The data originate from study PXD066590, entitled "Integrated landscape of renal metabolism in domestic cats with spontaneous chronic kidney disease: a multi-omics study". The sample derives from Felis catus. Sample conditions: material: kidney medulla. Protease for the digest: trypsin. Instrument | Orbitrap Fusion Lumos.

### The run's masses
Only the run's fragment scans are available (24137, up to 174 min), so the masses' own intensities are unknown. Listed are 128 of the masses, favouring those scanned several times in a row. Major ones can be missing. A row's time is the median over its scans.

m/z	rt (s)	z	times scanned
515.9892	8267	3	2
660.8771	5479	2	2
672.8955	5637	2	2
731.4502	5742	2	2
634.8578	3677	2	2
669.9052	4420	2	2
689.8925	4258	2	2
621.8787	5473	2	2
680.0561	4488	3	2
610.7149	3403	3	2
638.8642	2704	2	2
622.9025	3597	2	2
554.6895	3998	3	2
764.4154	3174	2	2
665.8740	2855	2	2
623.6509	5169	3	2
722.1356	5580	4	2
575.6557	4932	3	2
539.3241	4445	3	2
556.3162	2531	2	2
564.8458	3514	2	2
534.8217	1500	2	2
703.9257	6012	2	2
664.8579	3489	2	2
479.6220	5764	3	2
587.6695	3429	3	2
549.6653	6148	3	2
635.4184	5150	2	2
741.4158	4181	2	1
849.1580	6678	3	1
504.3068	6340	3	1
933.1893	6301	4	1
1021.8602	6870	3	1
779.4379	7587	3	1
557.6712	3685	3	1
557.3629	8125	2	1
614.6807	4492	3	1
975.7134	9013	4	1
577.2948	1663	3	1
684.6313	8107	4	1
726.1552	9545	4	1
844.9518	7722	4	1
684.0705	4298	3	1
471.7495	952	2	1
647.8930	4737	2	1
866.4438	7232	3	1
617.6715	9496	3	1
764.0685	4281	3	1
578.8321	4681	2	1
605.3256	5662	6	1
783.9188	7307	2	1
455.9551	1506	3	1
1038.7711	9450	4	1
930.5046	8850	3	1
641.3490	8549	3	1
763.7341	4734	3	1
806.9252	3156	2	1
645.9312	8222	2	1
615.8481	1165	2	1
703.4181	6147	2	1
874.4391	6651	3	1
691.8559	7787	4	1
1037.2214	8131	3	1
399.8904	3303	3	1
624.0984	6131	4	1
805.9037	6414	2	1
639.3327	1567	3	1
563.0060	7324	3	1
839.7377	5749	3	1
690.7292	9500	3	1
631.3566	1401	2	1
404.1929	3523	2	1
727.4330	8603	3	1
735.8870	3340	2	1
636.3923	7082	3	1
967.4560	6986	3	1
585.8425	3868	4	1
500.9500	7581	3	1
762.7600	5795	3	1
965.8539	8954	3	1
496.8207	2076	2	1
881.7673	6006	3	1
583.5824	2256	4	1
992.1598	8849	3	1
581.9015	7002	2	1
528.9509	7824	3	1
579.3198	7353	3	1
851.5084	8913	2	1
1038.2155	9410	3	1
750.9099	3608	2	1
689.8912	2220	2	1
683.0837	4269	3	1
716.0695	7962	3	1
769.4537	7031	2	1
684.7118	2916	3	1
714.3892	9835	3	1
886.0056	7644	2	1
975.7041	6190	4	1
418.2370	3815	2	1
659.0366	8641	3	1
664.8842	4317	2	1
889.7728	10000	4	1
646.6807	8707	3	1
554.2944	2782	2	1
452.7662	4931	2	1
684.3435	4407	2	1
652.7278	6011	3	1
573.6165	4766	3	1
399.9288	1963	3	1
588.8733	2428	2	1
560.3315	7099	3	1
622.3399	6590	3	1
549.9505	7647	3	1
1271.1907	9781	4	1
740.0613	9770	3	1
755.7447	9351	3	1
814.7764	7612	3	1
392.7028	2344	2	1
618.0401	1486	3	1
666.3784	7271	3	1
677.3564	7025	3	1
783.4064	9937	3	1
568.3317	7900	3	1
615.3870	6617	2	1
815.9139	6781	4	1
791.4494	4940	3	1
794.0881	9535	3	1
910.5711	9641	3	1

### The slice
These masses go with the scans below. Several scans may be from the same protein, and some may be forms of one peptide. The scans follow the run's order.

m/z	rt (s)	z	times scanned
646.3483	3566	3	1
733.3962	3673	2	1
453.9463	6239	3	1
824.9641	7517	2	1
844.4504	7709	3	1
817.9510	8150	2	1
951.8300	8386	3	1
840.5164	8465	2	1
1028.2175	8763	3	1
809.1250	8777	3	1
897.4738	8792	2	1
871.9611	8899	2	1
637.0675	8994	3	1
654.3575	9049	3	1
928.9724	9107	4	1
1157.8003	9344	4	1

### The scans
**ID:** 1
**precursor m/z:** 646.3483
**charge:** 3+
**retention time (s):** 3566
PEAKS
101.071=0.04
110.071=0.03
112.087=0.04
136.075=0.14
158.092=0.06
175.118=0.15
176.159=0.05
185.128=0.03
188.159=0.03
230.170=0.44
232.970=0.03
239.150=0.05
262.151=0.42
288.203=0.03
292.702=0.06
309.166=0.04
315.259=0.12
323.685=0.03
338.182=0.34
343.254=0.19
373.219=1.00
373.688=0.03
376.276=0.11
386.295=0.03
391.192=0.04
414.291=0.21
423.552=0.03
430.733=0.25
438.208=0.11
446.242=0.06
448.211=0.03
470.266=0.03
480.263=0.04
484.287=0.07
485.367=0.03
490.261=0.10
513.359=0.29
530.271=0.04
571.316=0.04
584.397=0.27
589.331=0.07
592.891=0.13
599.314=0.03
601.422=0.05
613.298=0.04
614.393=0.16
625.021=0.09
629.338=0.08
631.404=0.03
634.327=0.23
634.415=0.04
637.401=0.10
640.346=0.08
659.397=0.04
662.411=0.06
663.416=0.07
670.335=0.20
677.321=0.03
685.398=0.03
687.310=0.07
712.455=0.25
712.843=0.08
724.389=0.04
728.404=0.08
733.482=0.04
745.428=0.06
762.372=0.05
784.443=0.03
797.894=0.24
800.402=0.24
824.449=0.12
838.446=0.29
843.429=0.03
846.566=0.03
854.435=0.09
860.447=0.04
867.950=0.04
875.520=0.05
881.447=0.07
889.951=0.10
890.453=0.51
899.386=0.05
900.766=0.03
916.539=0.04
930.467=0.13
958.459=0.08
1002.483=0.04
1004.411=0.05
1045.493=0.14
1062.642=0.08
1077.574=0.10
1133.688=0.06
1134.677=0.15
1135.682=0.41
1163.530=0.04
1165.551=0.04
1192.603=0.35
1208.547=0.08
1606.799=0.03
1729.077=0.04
Peak annotations:
101.071,immonium Q
112.087,immonium R-NH3
136.075,immonium Y
158.092,y1-NH3
175.118,y1
230.170,whole tag
262.151,y2
315.259,a1
323.685,y5(2+)
343.254,b1
373.219,y6(2+)
386.295,a2
391.192,y3
414.291,b2
430.733,y7(2+)
484.287,int VRVE
485.367,a3
490.261,y4
513.359,b3
584.397,b4
613.298,y10(2+)
629.338,y5-NH3
640.346,p-H2O(3+)
677.321,y11(2+)
712.455,b5
712.843,y12(2+)
724.389,b11(2+)
728.404,y6-NH3
745.428,y6
762.372,y13(2+)
797.894,y14(2+)
838.446,b13(2+)
843.429,y7-NH3
875.520,b6
958.459,y8-NH3
1045.493,y9-NH3
1077.574,b8
1192.603,b9
1208.547,y10-NH3
Call: (tmt)-IAVAQYSDDVRVESR
ID confidence: 99%
Could also be: -

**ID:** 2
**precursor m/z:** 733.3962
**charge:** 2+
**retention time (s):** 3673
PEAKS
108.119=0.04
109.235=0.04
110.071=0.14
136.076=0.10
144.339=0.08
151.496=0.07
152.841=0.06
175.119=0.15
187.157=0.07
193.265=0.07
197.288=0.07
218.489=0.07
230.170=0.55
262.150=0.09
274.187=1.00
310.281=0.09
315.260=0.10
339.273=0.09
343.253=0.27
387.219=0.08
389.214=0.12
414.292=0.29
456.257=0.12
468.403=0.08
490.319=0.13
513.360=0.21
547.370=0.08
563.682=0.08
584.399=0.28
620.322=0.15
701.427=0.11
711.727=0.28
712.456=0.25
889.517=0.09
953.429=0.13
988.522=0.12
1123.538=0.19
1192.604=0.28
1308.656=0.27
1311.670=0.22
Against scan 1, the neutral mass is about 471.25 Da lighter. The peaks in common include that scan's b1, b2, b3, b4, b5, b9 and y1. Moved by the same mass: scan 1's y6 to 274.187 (y2 here).
Peak annotations:
136.076,immonium Y
175.119,y1
230.170,whole tag
274.187,y2
315.260,a1
343.253,b1
389.214,y3
414.292,b2
513.360,b3
584.399,b4
712.456,b5
953.429,y8
1123.538,y10
1192.604,b9
Call: (tmt)-IAVAQYSDDVR
ID confidence: 99%
Could also be: -

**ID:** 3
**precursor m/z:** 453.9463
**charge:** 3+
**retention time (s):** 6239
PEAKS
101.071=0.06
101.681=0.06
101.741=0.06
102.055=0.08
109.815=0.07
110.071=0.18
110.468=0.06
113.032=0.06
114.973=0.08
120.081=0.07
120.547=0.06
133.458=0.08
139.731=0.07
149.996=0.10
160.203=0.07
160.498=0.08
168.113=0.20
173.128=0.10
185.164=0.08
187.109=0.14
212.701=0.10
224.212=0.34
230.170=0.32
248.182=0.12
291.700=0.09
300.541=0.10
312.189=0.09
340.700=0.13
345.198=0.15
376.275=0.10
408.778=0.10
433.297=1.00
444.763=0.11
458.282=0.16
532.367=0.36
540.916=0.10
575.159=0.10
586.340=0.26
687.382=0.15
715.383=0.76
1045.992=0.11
Peak annotations:
101.071,immonium Q
102.055,immonium E
230.170,whole tag
345.198,b1
376.275,y1
433.297,y2
458.282,b2
532.367,y3
586.340,b3
715.383,b4
Call: (tmt)-DIQELVGK(tmt)
ID confidence: 99%
Could also be: -

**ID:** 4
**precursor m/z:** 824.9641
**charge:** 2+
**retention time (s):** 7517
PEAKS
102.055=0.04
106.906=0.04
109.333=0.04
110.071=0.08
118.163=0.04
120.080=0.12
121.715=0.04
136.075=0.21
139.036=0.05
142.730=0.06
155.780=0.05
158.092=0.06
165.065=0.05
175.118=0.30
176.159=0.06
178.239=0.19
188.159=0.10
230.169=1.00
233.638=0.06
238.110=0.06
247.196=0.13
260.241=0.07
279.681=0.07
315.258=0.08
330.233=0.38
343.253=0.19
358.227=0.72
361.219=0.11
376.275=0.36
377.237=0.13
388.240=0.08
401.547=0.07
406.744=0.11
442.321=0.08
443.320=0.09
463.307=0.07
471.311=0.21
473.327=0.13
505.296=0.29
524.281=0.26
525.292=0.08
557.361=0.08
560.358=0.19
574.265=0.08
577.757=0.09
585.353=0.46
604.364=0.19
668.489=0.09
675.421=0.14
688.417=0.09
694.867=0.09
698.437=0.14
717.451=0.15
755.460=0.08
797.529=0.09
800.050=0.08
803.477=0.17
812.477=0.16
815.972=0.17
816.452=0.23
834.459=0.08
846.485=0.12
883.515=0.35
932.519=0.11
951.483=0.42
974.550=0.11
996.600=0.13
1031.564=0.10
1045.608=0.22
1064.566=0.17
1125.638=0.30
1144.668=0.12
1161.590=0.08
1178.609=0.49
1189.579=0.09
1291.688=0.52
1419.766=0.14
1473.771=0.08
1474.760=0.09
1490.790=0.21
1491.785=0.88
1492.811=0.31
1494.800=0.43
Peak annotations:
102.055,immonium E
136.075,immonium Y
158.092,y1-NH3
175.118,y1
230.169,whole tag
330.233,a1
358.227,b1
361.219,y3
443.320,a2
471.311,b2
524.281,y4
557.361,a3
585.353,b3
698.437,b4
755.460,b5
812.477,b6
816.452,p-NH3(2+)
883.515,b7
951.483,y9
996.600,b8
1064.566,y10
1125.638,b9
1161.590,y11-NH3
1178.609,y11
1291.688,y12
Call: (tmt)-QINIGGALEYVSR
ID confidence: 99%
Could also be: -

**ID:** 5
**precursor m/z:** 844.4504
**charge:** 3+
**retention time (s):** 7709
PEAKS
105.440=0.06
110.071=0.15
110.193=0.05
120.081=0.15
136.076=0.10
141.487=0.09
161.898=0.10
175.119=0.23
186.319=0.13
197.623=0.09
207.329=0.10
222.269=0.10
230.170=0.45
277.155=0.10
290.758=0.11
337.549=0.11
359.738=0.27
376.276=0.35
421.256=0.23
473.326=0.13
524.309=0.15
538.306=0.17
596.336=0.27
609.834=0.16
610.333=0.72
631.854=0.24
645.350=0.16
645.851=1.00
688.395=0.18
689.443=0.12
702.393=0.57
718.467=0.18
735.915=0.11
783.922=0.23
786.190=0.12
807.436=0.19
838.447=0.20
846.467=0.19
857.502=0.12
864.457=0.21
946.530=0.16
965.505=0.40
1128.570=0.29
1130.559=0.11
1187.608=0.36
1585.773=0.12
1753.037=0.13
Peak annotations:
120.081,immonium F
136.076,immonium Y
175.119,y1
230.170,whole tag
277.155,int LY
359.738,b2(2+)
421.256,y3
538.306,b5(2+)
610.333,b7(2+)
645.851,b8(2+)
702.393,b9(2+)
718.467,b2
783.922,b10(2+)
807.436,y7
838.447,p-H2O(3+)
864.457,y8
965.505,y9
1128.570,y10
1585.773,y15
Call: (tmt)-MK(tmt)PMEGSALYTGSALDFVR
ID confidence: 99%
Could also be: -

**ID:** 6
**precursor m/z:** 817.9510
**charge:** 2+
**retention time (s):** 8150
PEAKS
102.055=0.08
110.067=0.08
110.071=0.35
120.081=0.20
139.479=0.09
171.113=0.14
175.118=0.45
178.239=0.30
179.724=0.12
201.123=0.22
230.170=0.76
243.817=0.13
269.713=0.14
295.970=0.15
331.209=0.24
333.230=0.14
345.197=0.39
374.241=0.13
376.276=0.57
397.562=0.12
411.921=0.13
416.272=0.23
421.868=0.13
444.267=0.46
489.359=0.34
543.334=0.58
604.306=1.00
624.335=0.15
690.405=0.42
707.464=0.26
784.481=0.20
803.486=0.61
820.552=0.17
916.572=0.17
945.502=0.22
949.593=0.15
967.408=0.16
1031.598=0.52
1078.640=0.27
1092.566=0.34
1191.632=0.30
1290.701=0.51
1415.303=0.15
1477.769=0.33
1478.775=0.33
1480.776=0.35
Peak annotations:
102.055,immonium E
120.081,immonium F
175.118,y1
230.170,whole tag
331.209,y3
345.197,b1
374.241,int FLI
416.272,a2
444.267,b2
543.334,b3
604.306,y6
690.405,b4
803.486,b5
916.572,b6
945.502,y9
1031.598,b7
1092.566,y10
1191.632,y11
1290.701,y12
Call: (tmt)-DVVFLIDGSEGVR
ID confidence: 99%
Could also be: -

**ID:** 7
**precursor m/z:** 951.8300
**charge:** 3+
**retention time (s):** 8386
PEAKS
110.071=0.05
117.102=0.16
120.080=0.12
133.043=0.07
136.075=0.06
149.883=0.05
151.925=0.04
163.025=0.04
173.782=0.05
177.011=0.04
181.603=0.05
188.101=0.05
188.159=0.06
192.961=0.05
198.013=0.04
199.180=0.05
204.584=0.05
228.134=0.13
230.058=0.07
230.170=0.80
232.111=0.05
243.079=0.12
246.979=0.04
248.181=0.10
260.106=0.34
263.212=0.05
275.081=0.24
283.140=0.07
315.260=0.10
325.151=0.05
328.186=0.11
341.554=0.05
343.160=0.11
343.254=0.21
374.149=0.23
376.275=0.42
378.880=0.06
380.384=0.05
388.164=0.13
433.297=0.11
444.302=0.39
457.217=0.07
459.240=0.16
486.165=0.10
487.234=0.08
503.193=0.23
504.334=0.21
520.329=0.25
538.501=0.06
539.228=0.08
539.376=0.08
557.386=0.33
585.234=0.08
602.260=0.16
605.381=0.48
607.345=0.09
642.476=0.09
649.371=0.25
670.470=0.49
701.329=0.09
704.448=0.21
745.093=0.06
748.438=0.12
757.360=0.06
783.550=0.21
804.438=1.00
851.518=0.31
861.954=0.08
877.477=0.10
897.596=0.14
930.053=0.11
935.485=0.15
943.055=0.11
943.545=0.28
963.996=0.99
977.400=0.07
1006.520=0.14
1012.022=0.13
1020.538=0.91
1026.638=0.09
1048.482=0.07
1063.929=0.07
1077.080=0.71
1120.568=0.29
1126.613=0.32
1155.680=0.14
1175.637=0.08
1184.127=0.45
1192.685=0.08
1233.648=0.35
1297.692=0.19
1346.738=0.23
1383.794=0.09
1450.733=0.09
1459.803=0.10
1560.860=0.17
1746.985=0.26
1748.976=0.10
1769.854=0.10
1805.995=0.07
Peak annotations:
120.080,immonium F
133.043,immonium C(cam)
228.134,int NL
230.170,whole tag
232.111,a2
260.106,b2
275.081,int C(cam)N
328.186,int LDV
343.160,int NLD
374.149,b3
376.275,y1
388.164,int C(cam)NL
459.240,a4
487.234,b4
503.193,int C(cam)NLD
504.334,y2
585.234,b5-NH3
602.260,b5
605.381,y3
701.329,b6
704.448,y4
804.438,y12(2+)
851.518,y5
861.954,y13(2+)
935.485,y14(2+)
963.996,y15(2+)
1012.022,y16-NH3(2+)
1020.538,y16(2+)
1077.080,y17(2+)
1126.613,y18(2+)
1184.127,y19(2+)
1192.685,y8
1297.692,y21(2+)
Call: VC(cam)NLDVILGFDGSRDQNVFVTQK(tmt)
ID confidence: 99%
Could also be: -

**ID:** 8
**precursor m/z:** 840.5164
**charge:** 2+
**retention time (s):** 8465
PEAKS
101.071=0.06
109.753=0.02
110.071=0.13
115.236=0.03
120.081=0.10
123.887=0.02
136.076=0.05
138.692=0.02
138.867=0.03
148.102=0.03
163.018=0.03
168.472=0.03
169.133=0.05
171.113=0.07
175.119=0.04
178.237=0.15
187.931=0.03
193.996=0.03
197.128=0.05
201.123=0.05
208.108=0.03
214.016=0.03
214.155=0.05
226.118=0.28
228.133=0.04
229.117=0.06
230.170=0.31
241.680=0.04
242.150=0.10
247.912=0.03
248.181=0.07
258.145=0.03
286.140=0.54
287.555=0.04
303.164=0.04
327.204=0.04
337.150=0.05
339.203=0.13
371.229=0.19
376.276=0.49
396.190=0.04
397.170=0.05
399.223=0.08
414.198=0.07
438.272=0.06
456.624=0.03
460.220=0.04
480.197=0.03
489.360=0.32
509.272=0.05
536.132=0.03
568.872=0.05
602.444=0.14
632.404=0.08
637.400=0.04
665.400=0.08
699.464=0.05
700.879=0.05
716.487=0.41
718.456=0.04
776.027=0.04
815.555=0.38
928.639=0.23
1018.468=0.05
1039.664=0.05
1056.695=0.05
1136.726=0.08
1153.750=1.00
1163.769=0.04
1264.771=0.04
Peak annotations:
101.071,immonium Q
171.113,b2
201.123,int DL-CO
214.155,int LQ-CO
226.118,int QP
228.133,int NL
229.117,int DL
230.170,whole tag
242.150,int LQ
258.145,a3
286.140,b3
327.204,int IVN
339.203,int LQP
371.229,a4
376.276,y1
399.223,b4
414.198,int GDLQ
438.272,int PQIV
489.360,y2
509.272,b5-H2O
602.444,y3
665.400,int PQIVNL
699.464,y4-NH3
716.487,y4
815.555,y5
928.639,y6
1039.664,y7-NH3
1056.695,y7
1136.726,y8-NH3
1153.750,y8
1264.771,y9-NH3
Call: IGDLQPQIVNLLK(tmt)
ID confidence: 99%
Could also be: -

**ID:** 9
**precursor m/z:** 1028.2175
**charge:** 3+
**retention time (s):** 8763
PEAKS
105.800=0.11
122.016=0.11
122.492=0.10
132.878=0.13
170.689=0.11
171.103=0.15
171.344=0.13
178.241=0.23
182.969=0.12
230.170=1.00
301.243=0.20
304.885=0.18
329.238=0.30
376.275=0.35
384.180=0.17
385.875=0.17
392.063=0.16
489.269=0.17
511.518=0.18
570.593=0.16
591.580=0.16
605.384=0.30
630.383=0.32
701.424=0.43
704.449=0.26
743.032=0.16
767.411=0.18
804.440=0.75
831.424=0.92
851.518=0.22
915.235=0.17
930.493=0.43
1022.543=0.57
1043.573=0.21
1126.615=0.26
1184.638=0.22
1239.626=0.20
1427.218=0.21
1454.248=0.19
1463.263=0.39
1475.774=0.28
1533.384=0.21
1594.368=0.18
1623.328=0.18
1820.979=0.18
Against scan 7, this peptide measures about 229.16 Da heavier. Shared peaks include scan 7's y1, y3, y4, y5, y12(2+) and y18(2+). Moved by the same mass: that scan's b2 to 489.269, b5 to 831.424, b6 to 930.493.
Peak annotations:
230.170,whole tag
301.243,a1
329.238,b1
376.275,y1
489.269,b2
605.384,y3
704.449,y4
767.411,y11-NH3(2+)
804.440,y12(2+)
831.424,b5
851.518,y5
930.493,b6
1022.543,p-NH3(3+)
1043.573,b7
1126.615,y18(2+)
1239.626,b20(2+)
1475.774,b11
Call: (tmt)-VC(cam)NLDVILGFDGSRDQNVFVTQK(tmt)
ID confidence: 90%
Could also be: -

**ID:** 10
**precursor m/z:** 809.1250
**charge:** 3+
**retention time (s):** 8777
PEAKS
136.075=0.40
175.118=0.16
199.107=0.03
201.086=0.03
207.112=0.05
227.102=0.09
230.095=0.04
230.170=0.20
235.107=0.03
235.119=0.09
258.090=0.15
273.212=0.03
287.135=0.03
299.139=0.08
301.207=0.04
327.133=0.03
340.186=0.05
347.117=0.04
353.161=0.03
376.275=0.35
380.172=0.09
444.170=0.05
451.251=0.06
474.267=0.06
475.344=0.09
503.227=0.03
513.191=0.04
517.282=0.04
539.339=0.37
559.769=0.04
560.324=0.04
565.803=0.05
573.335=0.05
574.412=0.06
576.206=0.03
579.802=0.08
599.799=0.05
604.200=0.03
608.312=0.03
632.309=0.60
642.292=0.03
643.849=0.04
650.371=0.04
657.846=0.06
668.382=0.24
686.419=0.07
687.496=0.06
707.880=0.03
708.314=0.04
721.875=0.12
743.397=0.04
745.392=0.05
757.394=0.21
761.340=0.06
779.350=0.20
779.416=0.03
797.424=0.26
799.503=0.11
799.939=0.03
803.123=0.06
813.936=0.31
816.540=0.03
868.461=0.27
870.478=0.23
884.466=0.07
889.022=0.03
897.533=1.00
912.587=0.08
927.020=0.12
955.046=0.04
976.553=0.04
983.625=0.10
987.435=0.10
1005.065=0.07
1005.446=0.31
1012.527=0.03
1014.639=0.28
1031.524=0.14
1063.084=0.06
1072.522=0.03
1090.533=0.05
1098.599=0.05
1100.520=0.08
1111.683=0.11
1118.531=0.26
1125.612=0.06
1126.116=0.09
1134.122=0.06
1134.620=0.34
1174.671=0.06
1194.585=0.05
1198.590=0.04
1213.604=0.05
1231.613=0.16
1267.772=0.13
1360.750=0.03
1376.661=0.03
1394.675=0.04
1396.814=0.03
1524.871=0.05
Peak annotations:
175.118,y1
230.170,whole tag
273.212,a1
287.135,y2-NH3
301.207,b1
451.251,b6(2+)
474.267,y4
517.282,b3
573.335,y5
579.802,b8(2+)
599.799,b9-NH3(2+)
608.312,b9(2+)
632.309,b4
657.846,b10(2+)
686.419,y6
721.875,b11(2+)
745.392,b5
757.394,b12(2+)
799.503,y7
803.123,p-H2O(3+)
813.936,b13(2+)
870.478,b14(2+)
884.466,b6-NH3
889.022,y16-NH3(2+)
897.533,y16(2+)
912.587,y8
927.020,b15(2+)
955.046,y17(2+)
976.553,b16(2+)
983.625,y9
1005.065,b17(2+)
1012.527,b7-NH3
1063.084,y19(2+)
1111.683,y10
1198.590,b9-NH3
1267.772,y12
1396.814,y13
1524.871,y14
Call: (tmt)-ASEDLRQEGVQALILVGLER
ID confidence: 99%
Could also be: -

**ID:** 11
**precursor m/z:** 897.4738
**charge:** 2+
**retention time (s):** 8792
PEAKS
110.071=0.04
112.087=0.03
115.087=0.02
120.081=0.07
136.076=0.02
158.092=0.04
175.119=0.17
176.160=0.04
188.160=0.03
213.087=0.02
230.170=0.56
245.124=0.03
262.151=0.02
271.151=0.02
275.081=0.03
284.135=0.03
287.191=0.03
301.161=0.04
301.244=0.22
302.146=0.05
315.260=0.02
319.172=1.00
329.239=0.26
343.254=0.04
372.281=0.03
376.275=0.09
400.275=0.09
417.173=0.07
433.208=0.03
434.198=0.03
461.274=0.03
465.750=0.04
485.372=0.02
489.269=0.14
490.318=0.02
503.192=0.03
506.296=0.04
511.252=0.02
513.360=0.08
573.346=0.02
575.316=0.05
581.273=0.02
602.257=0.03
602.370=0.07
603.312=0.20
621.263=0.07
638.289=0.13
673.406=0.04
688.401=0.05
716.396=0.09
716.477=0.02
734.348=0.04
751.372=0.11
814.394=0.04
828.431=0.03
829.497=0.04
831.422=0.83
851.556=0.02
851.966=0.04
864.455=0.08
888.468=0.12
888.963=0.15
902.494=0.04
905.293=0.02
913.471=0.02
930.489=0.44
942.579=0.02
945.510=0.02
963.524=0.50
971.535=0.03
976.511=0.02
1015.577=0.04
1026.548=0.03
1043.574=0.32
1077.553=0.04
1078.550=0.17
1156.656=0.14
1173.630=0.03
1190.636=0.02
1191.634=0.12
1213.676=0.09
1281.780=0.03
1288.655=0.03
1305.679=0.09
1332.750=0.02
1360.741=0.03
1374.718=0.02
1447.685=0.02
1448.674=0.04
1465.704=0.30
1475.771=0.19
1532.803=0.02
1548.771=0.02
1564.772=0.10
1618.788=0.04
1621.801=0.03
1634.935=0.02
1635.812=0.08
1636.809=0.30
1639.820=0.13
Compared with scan 9, the neutral mass is about 1288.70 Da lighter. Recurring here: that scan's b1, b2, b5, b6, b7 and b11.
Peak annotations:
112.087,immonium R-NH3
120.081,immonium F
158.092,y1-NH3
175.119,y1
230.170,whole tag
245.124,y2-NH3
262.151,y2
275.081,int C(cam)N
301.161,y3-H2O
301.244,a1
302.146,y3-NH3
319.172,y3
329.239,b1
417.173,y4-NH3
433.208,int LGFD
434.198,y4
461.274,a2
489.269,b2
503.192,int C(cam)NLD
575.316,a3
581.273,y5
603.312,b3
621.263,y6-NH3
638.289,y6
688.401,a4
716.396,b4
734.348,y7-NH3
751.372,y7
814.394,b5-NH3
831.422,b5
864.455,y8
888.468,p-H2O(2+)
888.963,p-NH3(2+)
902.494,a6
913.471,b6-NH3
930.489,b6
945.510,y9-H2O
963.524,y9
1015.577,a7
1026.548,b7-NH3
1043.574,b7
1078.550,y10
1156.656,b8
1173.630,y11-H2O
1191.634,y11
1213.676,b9
1288.655,y12-NH3
1305.679,y12
1332.750,a10
1360.741,b10
1447.685,y13-H2O
1448.674,y13-NH3
1465.704,y13
1475.771,b11
1532.803,b12
Call: (tmt)-VC(cam)NLDVILGFDGSR
ID confidence: 99%
Could also be: -

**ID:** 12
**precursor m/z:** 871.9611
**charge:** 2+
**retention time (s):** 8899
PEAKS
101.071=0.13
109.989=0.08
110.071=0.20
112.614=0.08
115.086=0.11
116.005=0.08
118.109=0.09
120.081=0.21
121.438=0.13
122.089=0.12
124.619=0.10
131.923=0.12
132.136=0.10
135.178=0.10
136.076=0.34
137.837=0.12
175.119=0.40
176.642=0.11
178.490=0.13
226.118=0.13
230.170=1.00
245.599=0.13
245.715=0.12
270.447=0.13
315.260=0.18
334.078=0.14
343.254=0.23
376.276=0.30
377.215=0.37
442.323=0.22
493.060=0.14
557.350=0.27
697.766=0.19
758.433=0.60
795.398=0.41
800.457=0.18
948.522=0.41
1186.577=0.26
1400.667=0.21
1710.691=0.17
Peak annotations:
120.081,immonium F
136.076,immonium Y
175.119,y1
230.170,whole tag
315.260,a1
343.254,b1
377.215,y3
442.323,b2
557.350,b3
795.398,y7
948.522,b6
1186.577,y10
1400.667,y12
Call: (tmt)-LVDYLDVGFDTTR
ID confidence: 99%
Could also be: -

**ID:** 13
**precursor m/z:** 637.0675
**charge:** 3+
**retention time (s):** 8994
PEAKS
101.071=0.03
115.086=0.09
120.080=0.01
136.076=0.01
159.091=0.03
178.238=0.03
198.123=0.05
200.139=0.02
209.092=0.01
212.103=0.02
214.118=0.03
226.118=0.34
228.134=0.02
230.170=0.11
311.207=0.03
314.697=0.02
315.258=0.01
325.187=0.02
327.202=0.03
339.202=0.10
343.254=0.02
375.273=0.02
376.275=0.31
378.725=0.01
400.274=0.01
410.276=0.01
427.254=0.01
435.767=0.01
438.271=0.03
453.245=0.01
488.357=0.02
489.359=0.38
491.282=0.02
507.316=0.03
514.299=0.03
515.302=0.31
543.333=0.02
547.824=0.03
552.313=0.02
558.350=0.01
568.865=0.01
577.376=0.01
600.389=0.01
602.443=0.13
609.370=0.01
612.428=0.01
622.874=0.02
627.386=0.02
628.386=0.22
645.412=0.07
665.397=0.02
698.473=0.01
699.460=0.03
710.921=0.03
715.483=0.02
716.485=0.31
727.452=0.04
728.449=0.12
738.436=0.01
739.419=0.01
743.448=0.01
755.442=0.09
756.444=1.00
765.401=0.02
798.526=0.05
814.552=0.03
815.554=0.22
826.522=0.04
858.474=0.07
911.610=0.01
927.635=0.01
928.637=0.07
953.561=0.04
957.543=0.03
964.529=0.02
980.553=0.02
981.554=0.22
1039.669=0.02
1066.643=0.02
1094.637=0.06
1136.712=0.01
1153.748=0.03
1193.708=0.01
Against scan 8, this peptide measures about 229.16 Da heavier. Shared peaks include that scan's y1, y2, y3, y4, y5, y6 and y8. Moved by the same mass: that scan's b2 to 400.274, b3 to 515.302, b4 to 628.386.
Peak annotations:
101.071,immonium Q
198.123,int QP-CO
200.139,int NL-CO
214.118,int VN
226.118,int QP
228.134,int NL
230.170,whole tag
315.258,a1
327.202,int IVN
339.202,int LQP
343.254,b1
376.275,y1
400.274,b2
438.271,int PQIV
489.359,y2
515.302,b3
552.313,int PQIVN
568.865,y8-NH3(2+)
577.376,y8(2+)
600.389,a4
602.443,y3
628.386,b4
665.397,int PQIVNL
698.473,y4-H2O
699.460,y4-NH3
716.485,y4
728.449,a5
738.436,b5-H2O
739.419,b5-NH3
756.444,b5
798.526,y5-NH3
815.554,y5
911.610,y6-NH3
928.637,y6
953.561,a7
964.529,b7-NH3
981.554,b7
1039.669,y7-NH3
1066.643,a8
1094.637,b8
1136.712,y8-NH3
1153.748,y8
1193.708,b9
Call: (tmt)-IGDLQPQIVNLLK(tmt)
ID confidence: 99%
Could also be: -

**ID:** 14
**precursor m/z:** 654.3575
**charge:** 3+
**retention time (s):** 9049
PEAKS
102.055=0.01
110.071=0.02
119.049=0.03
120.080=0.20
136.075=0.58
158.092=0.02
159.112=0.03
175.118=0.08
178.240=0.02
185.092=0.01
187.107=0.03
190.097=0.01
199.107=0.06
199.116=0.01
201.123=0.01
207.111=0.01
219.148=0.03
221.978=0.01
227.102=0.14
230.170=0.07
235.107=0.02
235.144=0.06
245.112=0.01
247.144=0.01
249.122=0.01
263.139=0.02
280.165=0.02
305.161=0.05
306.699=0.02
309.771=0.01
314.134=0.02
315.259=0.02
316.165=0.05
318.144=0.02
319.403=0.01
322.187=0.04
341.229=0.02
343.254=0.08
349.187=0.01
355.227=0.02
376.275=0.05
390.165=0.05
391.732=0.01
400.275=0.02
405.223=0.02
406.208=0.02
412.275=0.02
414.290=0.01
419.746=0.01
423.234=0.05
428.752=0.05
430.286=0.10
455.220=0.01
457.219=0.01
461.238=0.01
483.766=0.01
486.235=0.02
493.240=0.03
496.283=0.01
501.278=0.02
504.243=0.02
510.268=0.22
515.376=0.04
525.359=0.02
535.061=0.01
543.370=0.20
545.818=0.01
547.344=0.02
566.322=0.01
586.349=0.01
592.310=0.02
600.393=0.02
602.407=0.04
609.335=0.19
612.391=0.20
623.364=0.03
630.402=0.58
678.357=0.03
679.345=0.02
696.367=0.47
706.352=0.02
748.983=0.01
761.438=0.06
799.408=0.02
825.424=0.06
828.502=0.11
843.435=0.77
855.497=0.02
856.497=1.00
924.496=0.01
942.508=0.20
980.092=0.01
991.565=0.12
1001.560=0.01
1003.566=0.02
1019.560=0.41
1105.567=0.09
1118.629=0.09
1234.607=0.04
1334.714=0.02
Peak annotations:
102.055,immonium E
120.080,immonium F
136.075,immonium Y
158.092,y1-NH3
159.112,int SV-CO
175.118,y1
185.092,int SP
187.107,int SV
199.107,int PE-CO
201.123,int SL
207.111,int FS-CO
219.148,int VF-CO
227.102,int PE
230.170,whole tag
235.107,int FS
235.144,int YV-CO
247.144,int VF
249.122,int TF
263.139,int YV
305.161,y2-NH3
314.134,int SPE
315.259,a1
322.187,y2
343.254,b1
390.165,int PEY
405.223,y3-H2O
406.208,y3-NH3
412.275,b2-H2O
423.234,y3
430.286,b2
493.240,y4-NH3
510.268,y4
515.376,a3
525.359,b3-H2O
543.370,b3
592.310,y5-NH3
602.407,a4
609.335,y5
612.391,b4-H2O
630.402,b4
678.357,y6-H2O
679.345,y6-NH3
696.367,y6
825.424,y7-H2O
828.502,a6
843.435,y7
856.497,b6
924.496,y8-H2O
942.508,y8
991.565,a7
1019.560,b7
1105.567,y9
1118.629,b8
1234.607,y10
1334.714,b10-H2O
Call: (tmt)-ISLSPEYVFSVSTFR
ID confidence: 99%
Could also be: -

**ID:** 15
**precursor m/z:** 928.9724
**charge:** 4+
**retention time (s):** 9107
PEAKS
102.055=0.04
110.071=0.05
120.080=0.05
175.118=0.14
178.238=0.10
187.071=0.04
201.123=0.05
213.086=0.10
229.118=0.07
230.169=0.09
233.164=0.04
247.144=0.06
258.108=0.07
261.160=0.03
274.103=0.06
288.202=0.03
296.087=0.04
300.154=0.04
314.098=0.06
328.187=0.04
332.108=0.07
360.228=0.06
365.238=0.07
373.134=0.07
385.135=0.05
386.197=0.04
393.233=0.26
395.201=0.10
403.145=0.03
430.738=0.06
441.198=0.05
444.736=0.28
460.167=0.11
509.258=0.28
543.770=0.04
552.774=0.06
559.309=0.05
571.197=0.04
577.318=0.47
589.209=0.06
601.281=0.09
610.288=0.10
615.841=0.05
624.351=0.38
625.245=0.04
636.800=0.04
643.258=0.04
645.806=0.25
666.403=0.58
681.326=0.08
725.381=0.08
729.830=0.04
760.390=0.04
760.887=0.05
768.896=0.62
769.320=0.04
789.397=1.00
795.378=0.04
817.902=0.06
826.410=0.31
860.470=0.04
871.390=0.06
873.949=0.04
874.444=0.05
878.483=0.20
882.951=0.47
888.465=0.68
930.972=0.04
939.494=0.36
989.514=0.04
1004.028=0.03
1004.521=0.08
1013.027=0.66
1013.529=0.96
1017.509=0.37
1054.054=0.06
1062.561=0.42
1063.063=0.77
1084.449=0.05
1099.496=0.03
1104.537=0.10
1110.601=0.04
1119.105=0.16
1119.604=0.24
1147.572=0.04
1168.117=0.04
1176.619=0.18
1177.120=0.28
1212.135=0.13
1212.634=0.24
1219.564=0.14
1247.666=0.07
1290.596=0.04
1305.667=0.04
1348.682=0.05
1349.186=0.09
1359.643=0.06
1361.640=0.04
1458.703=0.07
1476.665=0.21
Peak annotations:
102.055,immonium E
110.071,immonium H
120.080,immonium F
175.118,y1
187.071,int DA
201.123,int VE-CO
213.086,int PD
229.118,int VE
230.169,whole tag
233.164,int FL-CO
247.144,int VF
258.108,int DAA
261.160,int FL
274.103,int SDA
288.202,y2
300.154,int ADI
314.098,int ESD-H2O
328.187,int DIV
332.108,int ESD
360.228,int IVF
365.238,a1
373.134,int DAAD
393.233,b1
403.145,int ESDA
430.738,y8-H2O(2+)
441.198,int PDVE
559.309,b3-H2O
577.318,b3
615.841,y11-NH3(2+)
624.351,y11(2+)
643.258,int PDVESD
666.403,y6
725.381,y13(2+)
760.390,y14-NH3(2+)
760.887,y14-NH3(2+) M+1
768.896,y14(2+)
789.397,b5
817.902,y15-NH3(2+)
826.410,y15(2+)
860.470,y8-H2O
873.949,y16-H2O(2+)
874.444,y16-NH3(2+)
878.483,y8
882.951,y16(2+)
888.465,b6
930.972,y17-NH3(2+)
939.494,y17(2+)
989.514,a7
1004.028,y18-H2O(2+)
1004.521,y18-NH3(2+)
1013.027,y18(2+)
1013.529,y18(2+) M+1
1017.509,b7
1054.054,y19-NH3(2+)
1062.561,y19(2+)
1063.063,y19(2+) M+1
1104.537,b8
1110.601,y20-NH3(2+)
1119.105,y20(2+)
1119.604,y20(2+) M+1
1176.619,y21(2+)
1177.120,y21(2+) M+1
1212.135,y22(2+)
1212.634,y22(2+) M+1
1219.564,b9
1290.596,b10
1348.682,y25(2+)
1349.186,y25(2+) M+1
1361.640,b11
1476.665,b12
Call: (tmt)-YPSPDVESDAADIVFLIDSSDNVRPDGIAHIR
ID confidence: 99%
Could also be: -

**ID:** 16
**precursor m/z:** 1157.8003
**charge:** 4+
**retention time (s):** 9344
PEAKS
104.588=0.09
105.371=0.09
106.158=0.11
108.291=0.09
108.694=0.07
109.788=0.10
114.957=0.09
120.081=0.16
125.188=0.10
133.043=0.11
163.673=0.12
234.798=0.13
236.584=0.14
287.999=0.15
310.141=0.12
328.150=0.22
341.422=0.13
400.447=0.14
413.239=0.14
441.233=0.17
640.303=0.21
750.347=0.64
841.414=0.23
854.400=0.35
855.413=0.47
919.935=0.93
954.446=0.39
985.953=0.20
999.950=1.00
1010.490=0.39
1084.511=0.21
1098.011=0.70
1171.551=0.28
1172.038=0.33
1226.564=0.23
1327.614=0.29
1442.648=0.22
Peak annotations:
120.081,immonium F
133.043,immonium C(cam)
310.141,int PTE-H2O
328.150,int PTE
441.233,int PTEL
640.303,b6(2+)
750.347,b8(2+)
854.400,y7
855.413,b10(2+)
919.935,b11(2+)
999.950,b12(2+)
1010.490,y9
1098.011,b14(2+)
1171.551,b15(2+)
1226.564,y11
1327.614,y12
Call: (tmt)-DK(tmt)C(cam)PC(cam)C(cam)YGPLEC(cam)PVFPTELAFALDTSEGVTQDTFSR at M+2
ID confidence: 90%
Could also be: -

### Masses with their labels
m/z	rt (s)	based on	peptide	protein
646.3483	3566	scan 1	(tmt)-IAVAQYSDDVRVESR	COL6A3
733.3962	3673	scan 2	(tmt)-IAVAQYSDDVR	COL6A3
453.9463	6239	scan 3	(tmt)-DIQELVGK(tmt)	AIG1-type G domain-containing protein (A0ABI8AAE0)
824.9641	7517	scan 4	(tmt)-QINIGGALEYVSR	COL6A3
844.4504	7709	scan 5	(tmt)-MK(tmt)PMEGSALYTGSALDFVR	COL6A3
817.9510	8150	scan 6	(tmt)-DVVFLIDGSEGVR	COL6A3
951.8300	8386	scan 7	VC(cam)NLDVILGFDGSRDQNVFVTQK(tmt)	COL6A3
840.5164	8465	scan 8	IGDLQPQIVNLLK(tmt)	COL6A3
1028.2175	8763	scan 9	(tmt)-VC(cam)NLDVILGFDGSRDQNVFVTQK(tmt)	COL6A3
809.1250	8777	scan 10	(tmt)-ASEDLRQEGVQALILVGLER	COL6A3
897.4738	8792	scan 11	(tmt)-VC(cam)NLDVILGFDGSR	COL6A3
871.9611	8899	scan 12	(tmt)-LVDYLDVGFDTTR	COL6A3
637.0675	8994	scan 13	(tmt)-IGDLQPQIVNLLK(tmt)	COL6A3
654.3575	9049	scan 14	(tmt)-ISLSPEYVFSVSTFR	COL6A3
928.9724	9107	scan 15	(tmt)-YPSPDVESDAADIVFLIDSSDNVRPDGIAHIR	COL6A3
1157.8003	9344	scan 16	(tmt)-DK(tmt)C(cam)PC(cam)C(cam)YGPLEC(cam)PVFPTELAFALDTSEGVTQDTFSR at M+2	COL6A3

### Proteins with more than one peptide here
- Scans 1, 2, 4, 5, 6, 7, 8, 9, 10, 11, 12, 13, 14, 15 and 16: 13 peptides of Collagen type VI alpha 3 chain (COL6A3, A0ABI7X184). These scans cover residues 309-327, 669-683, 796-808, 823-835, 1052-1064, 1103-1115, 1175-1189, 1219-1250, 1628-1650, 1759-1778 and 2179-2214 of its 2972 residues.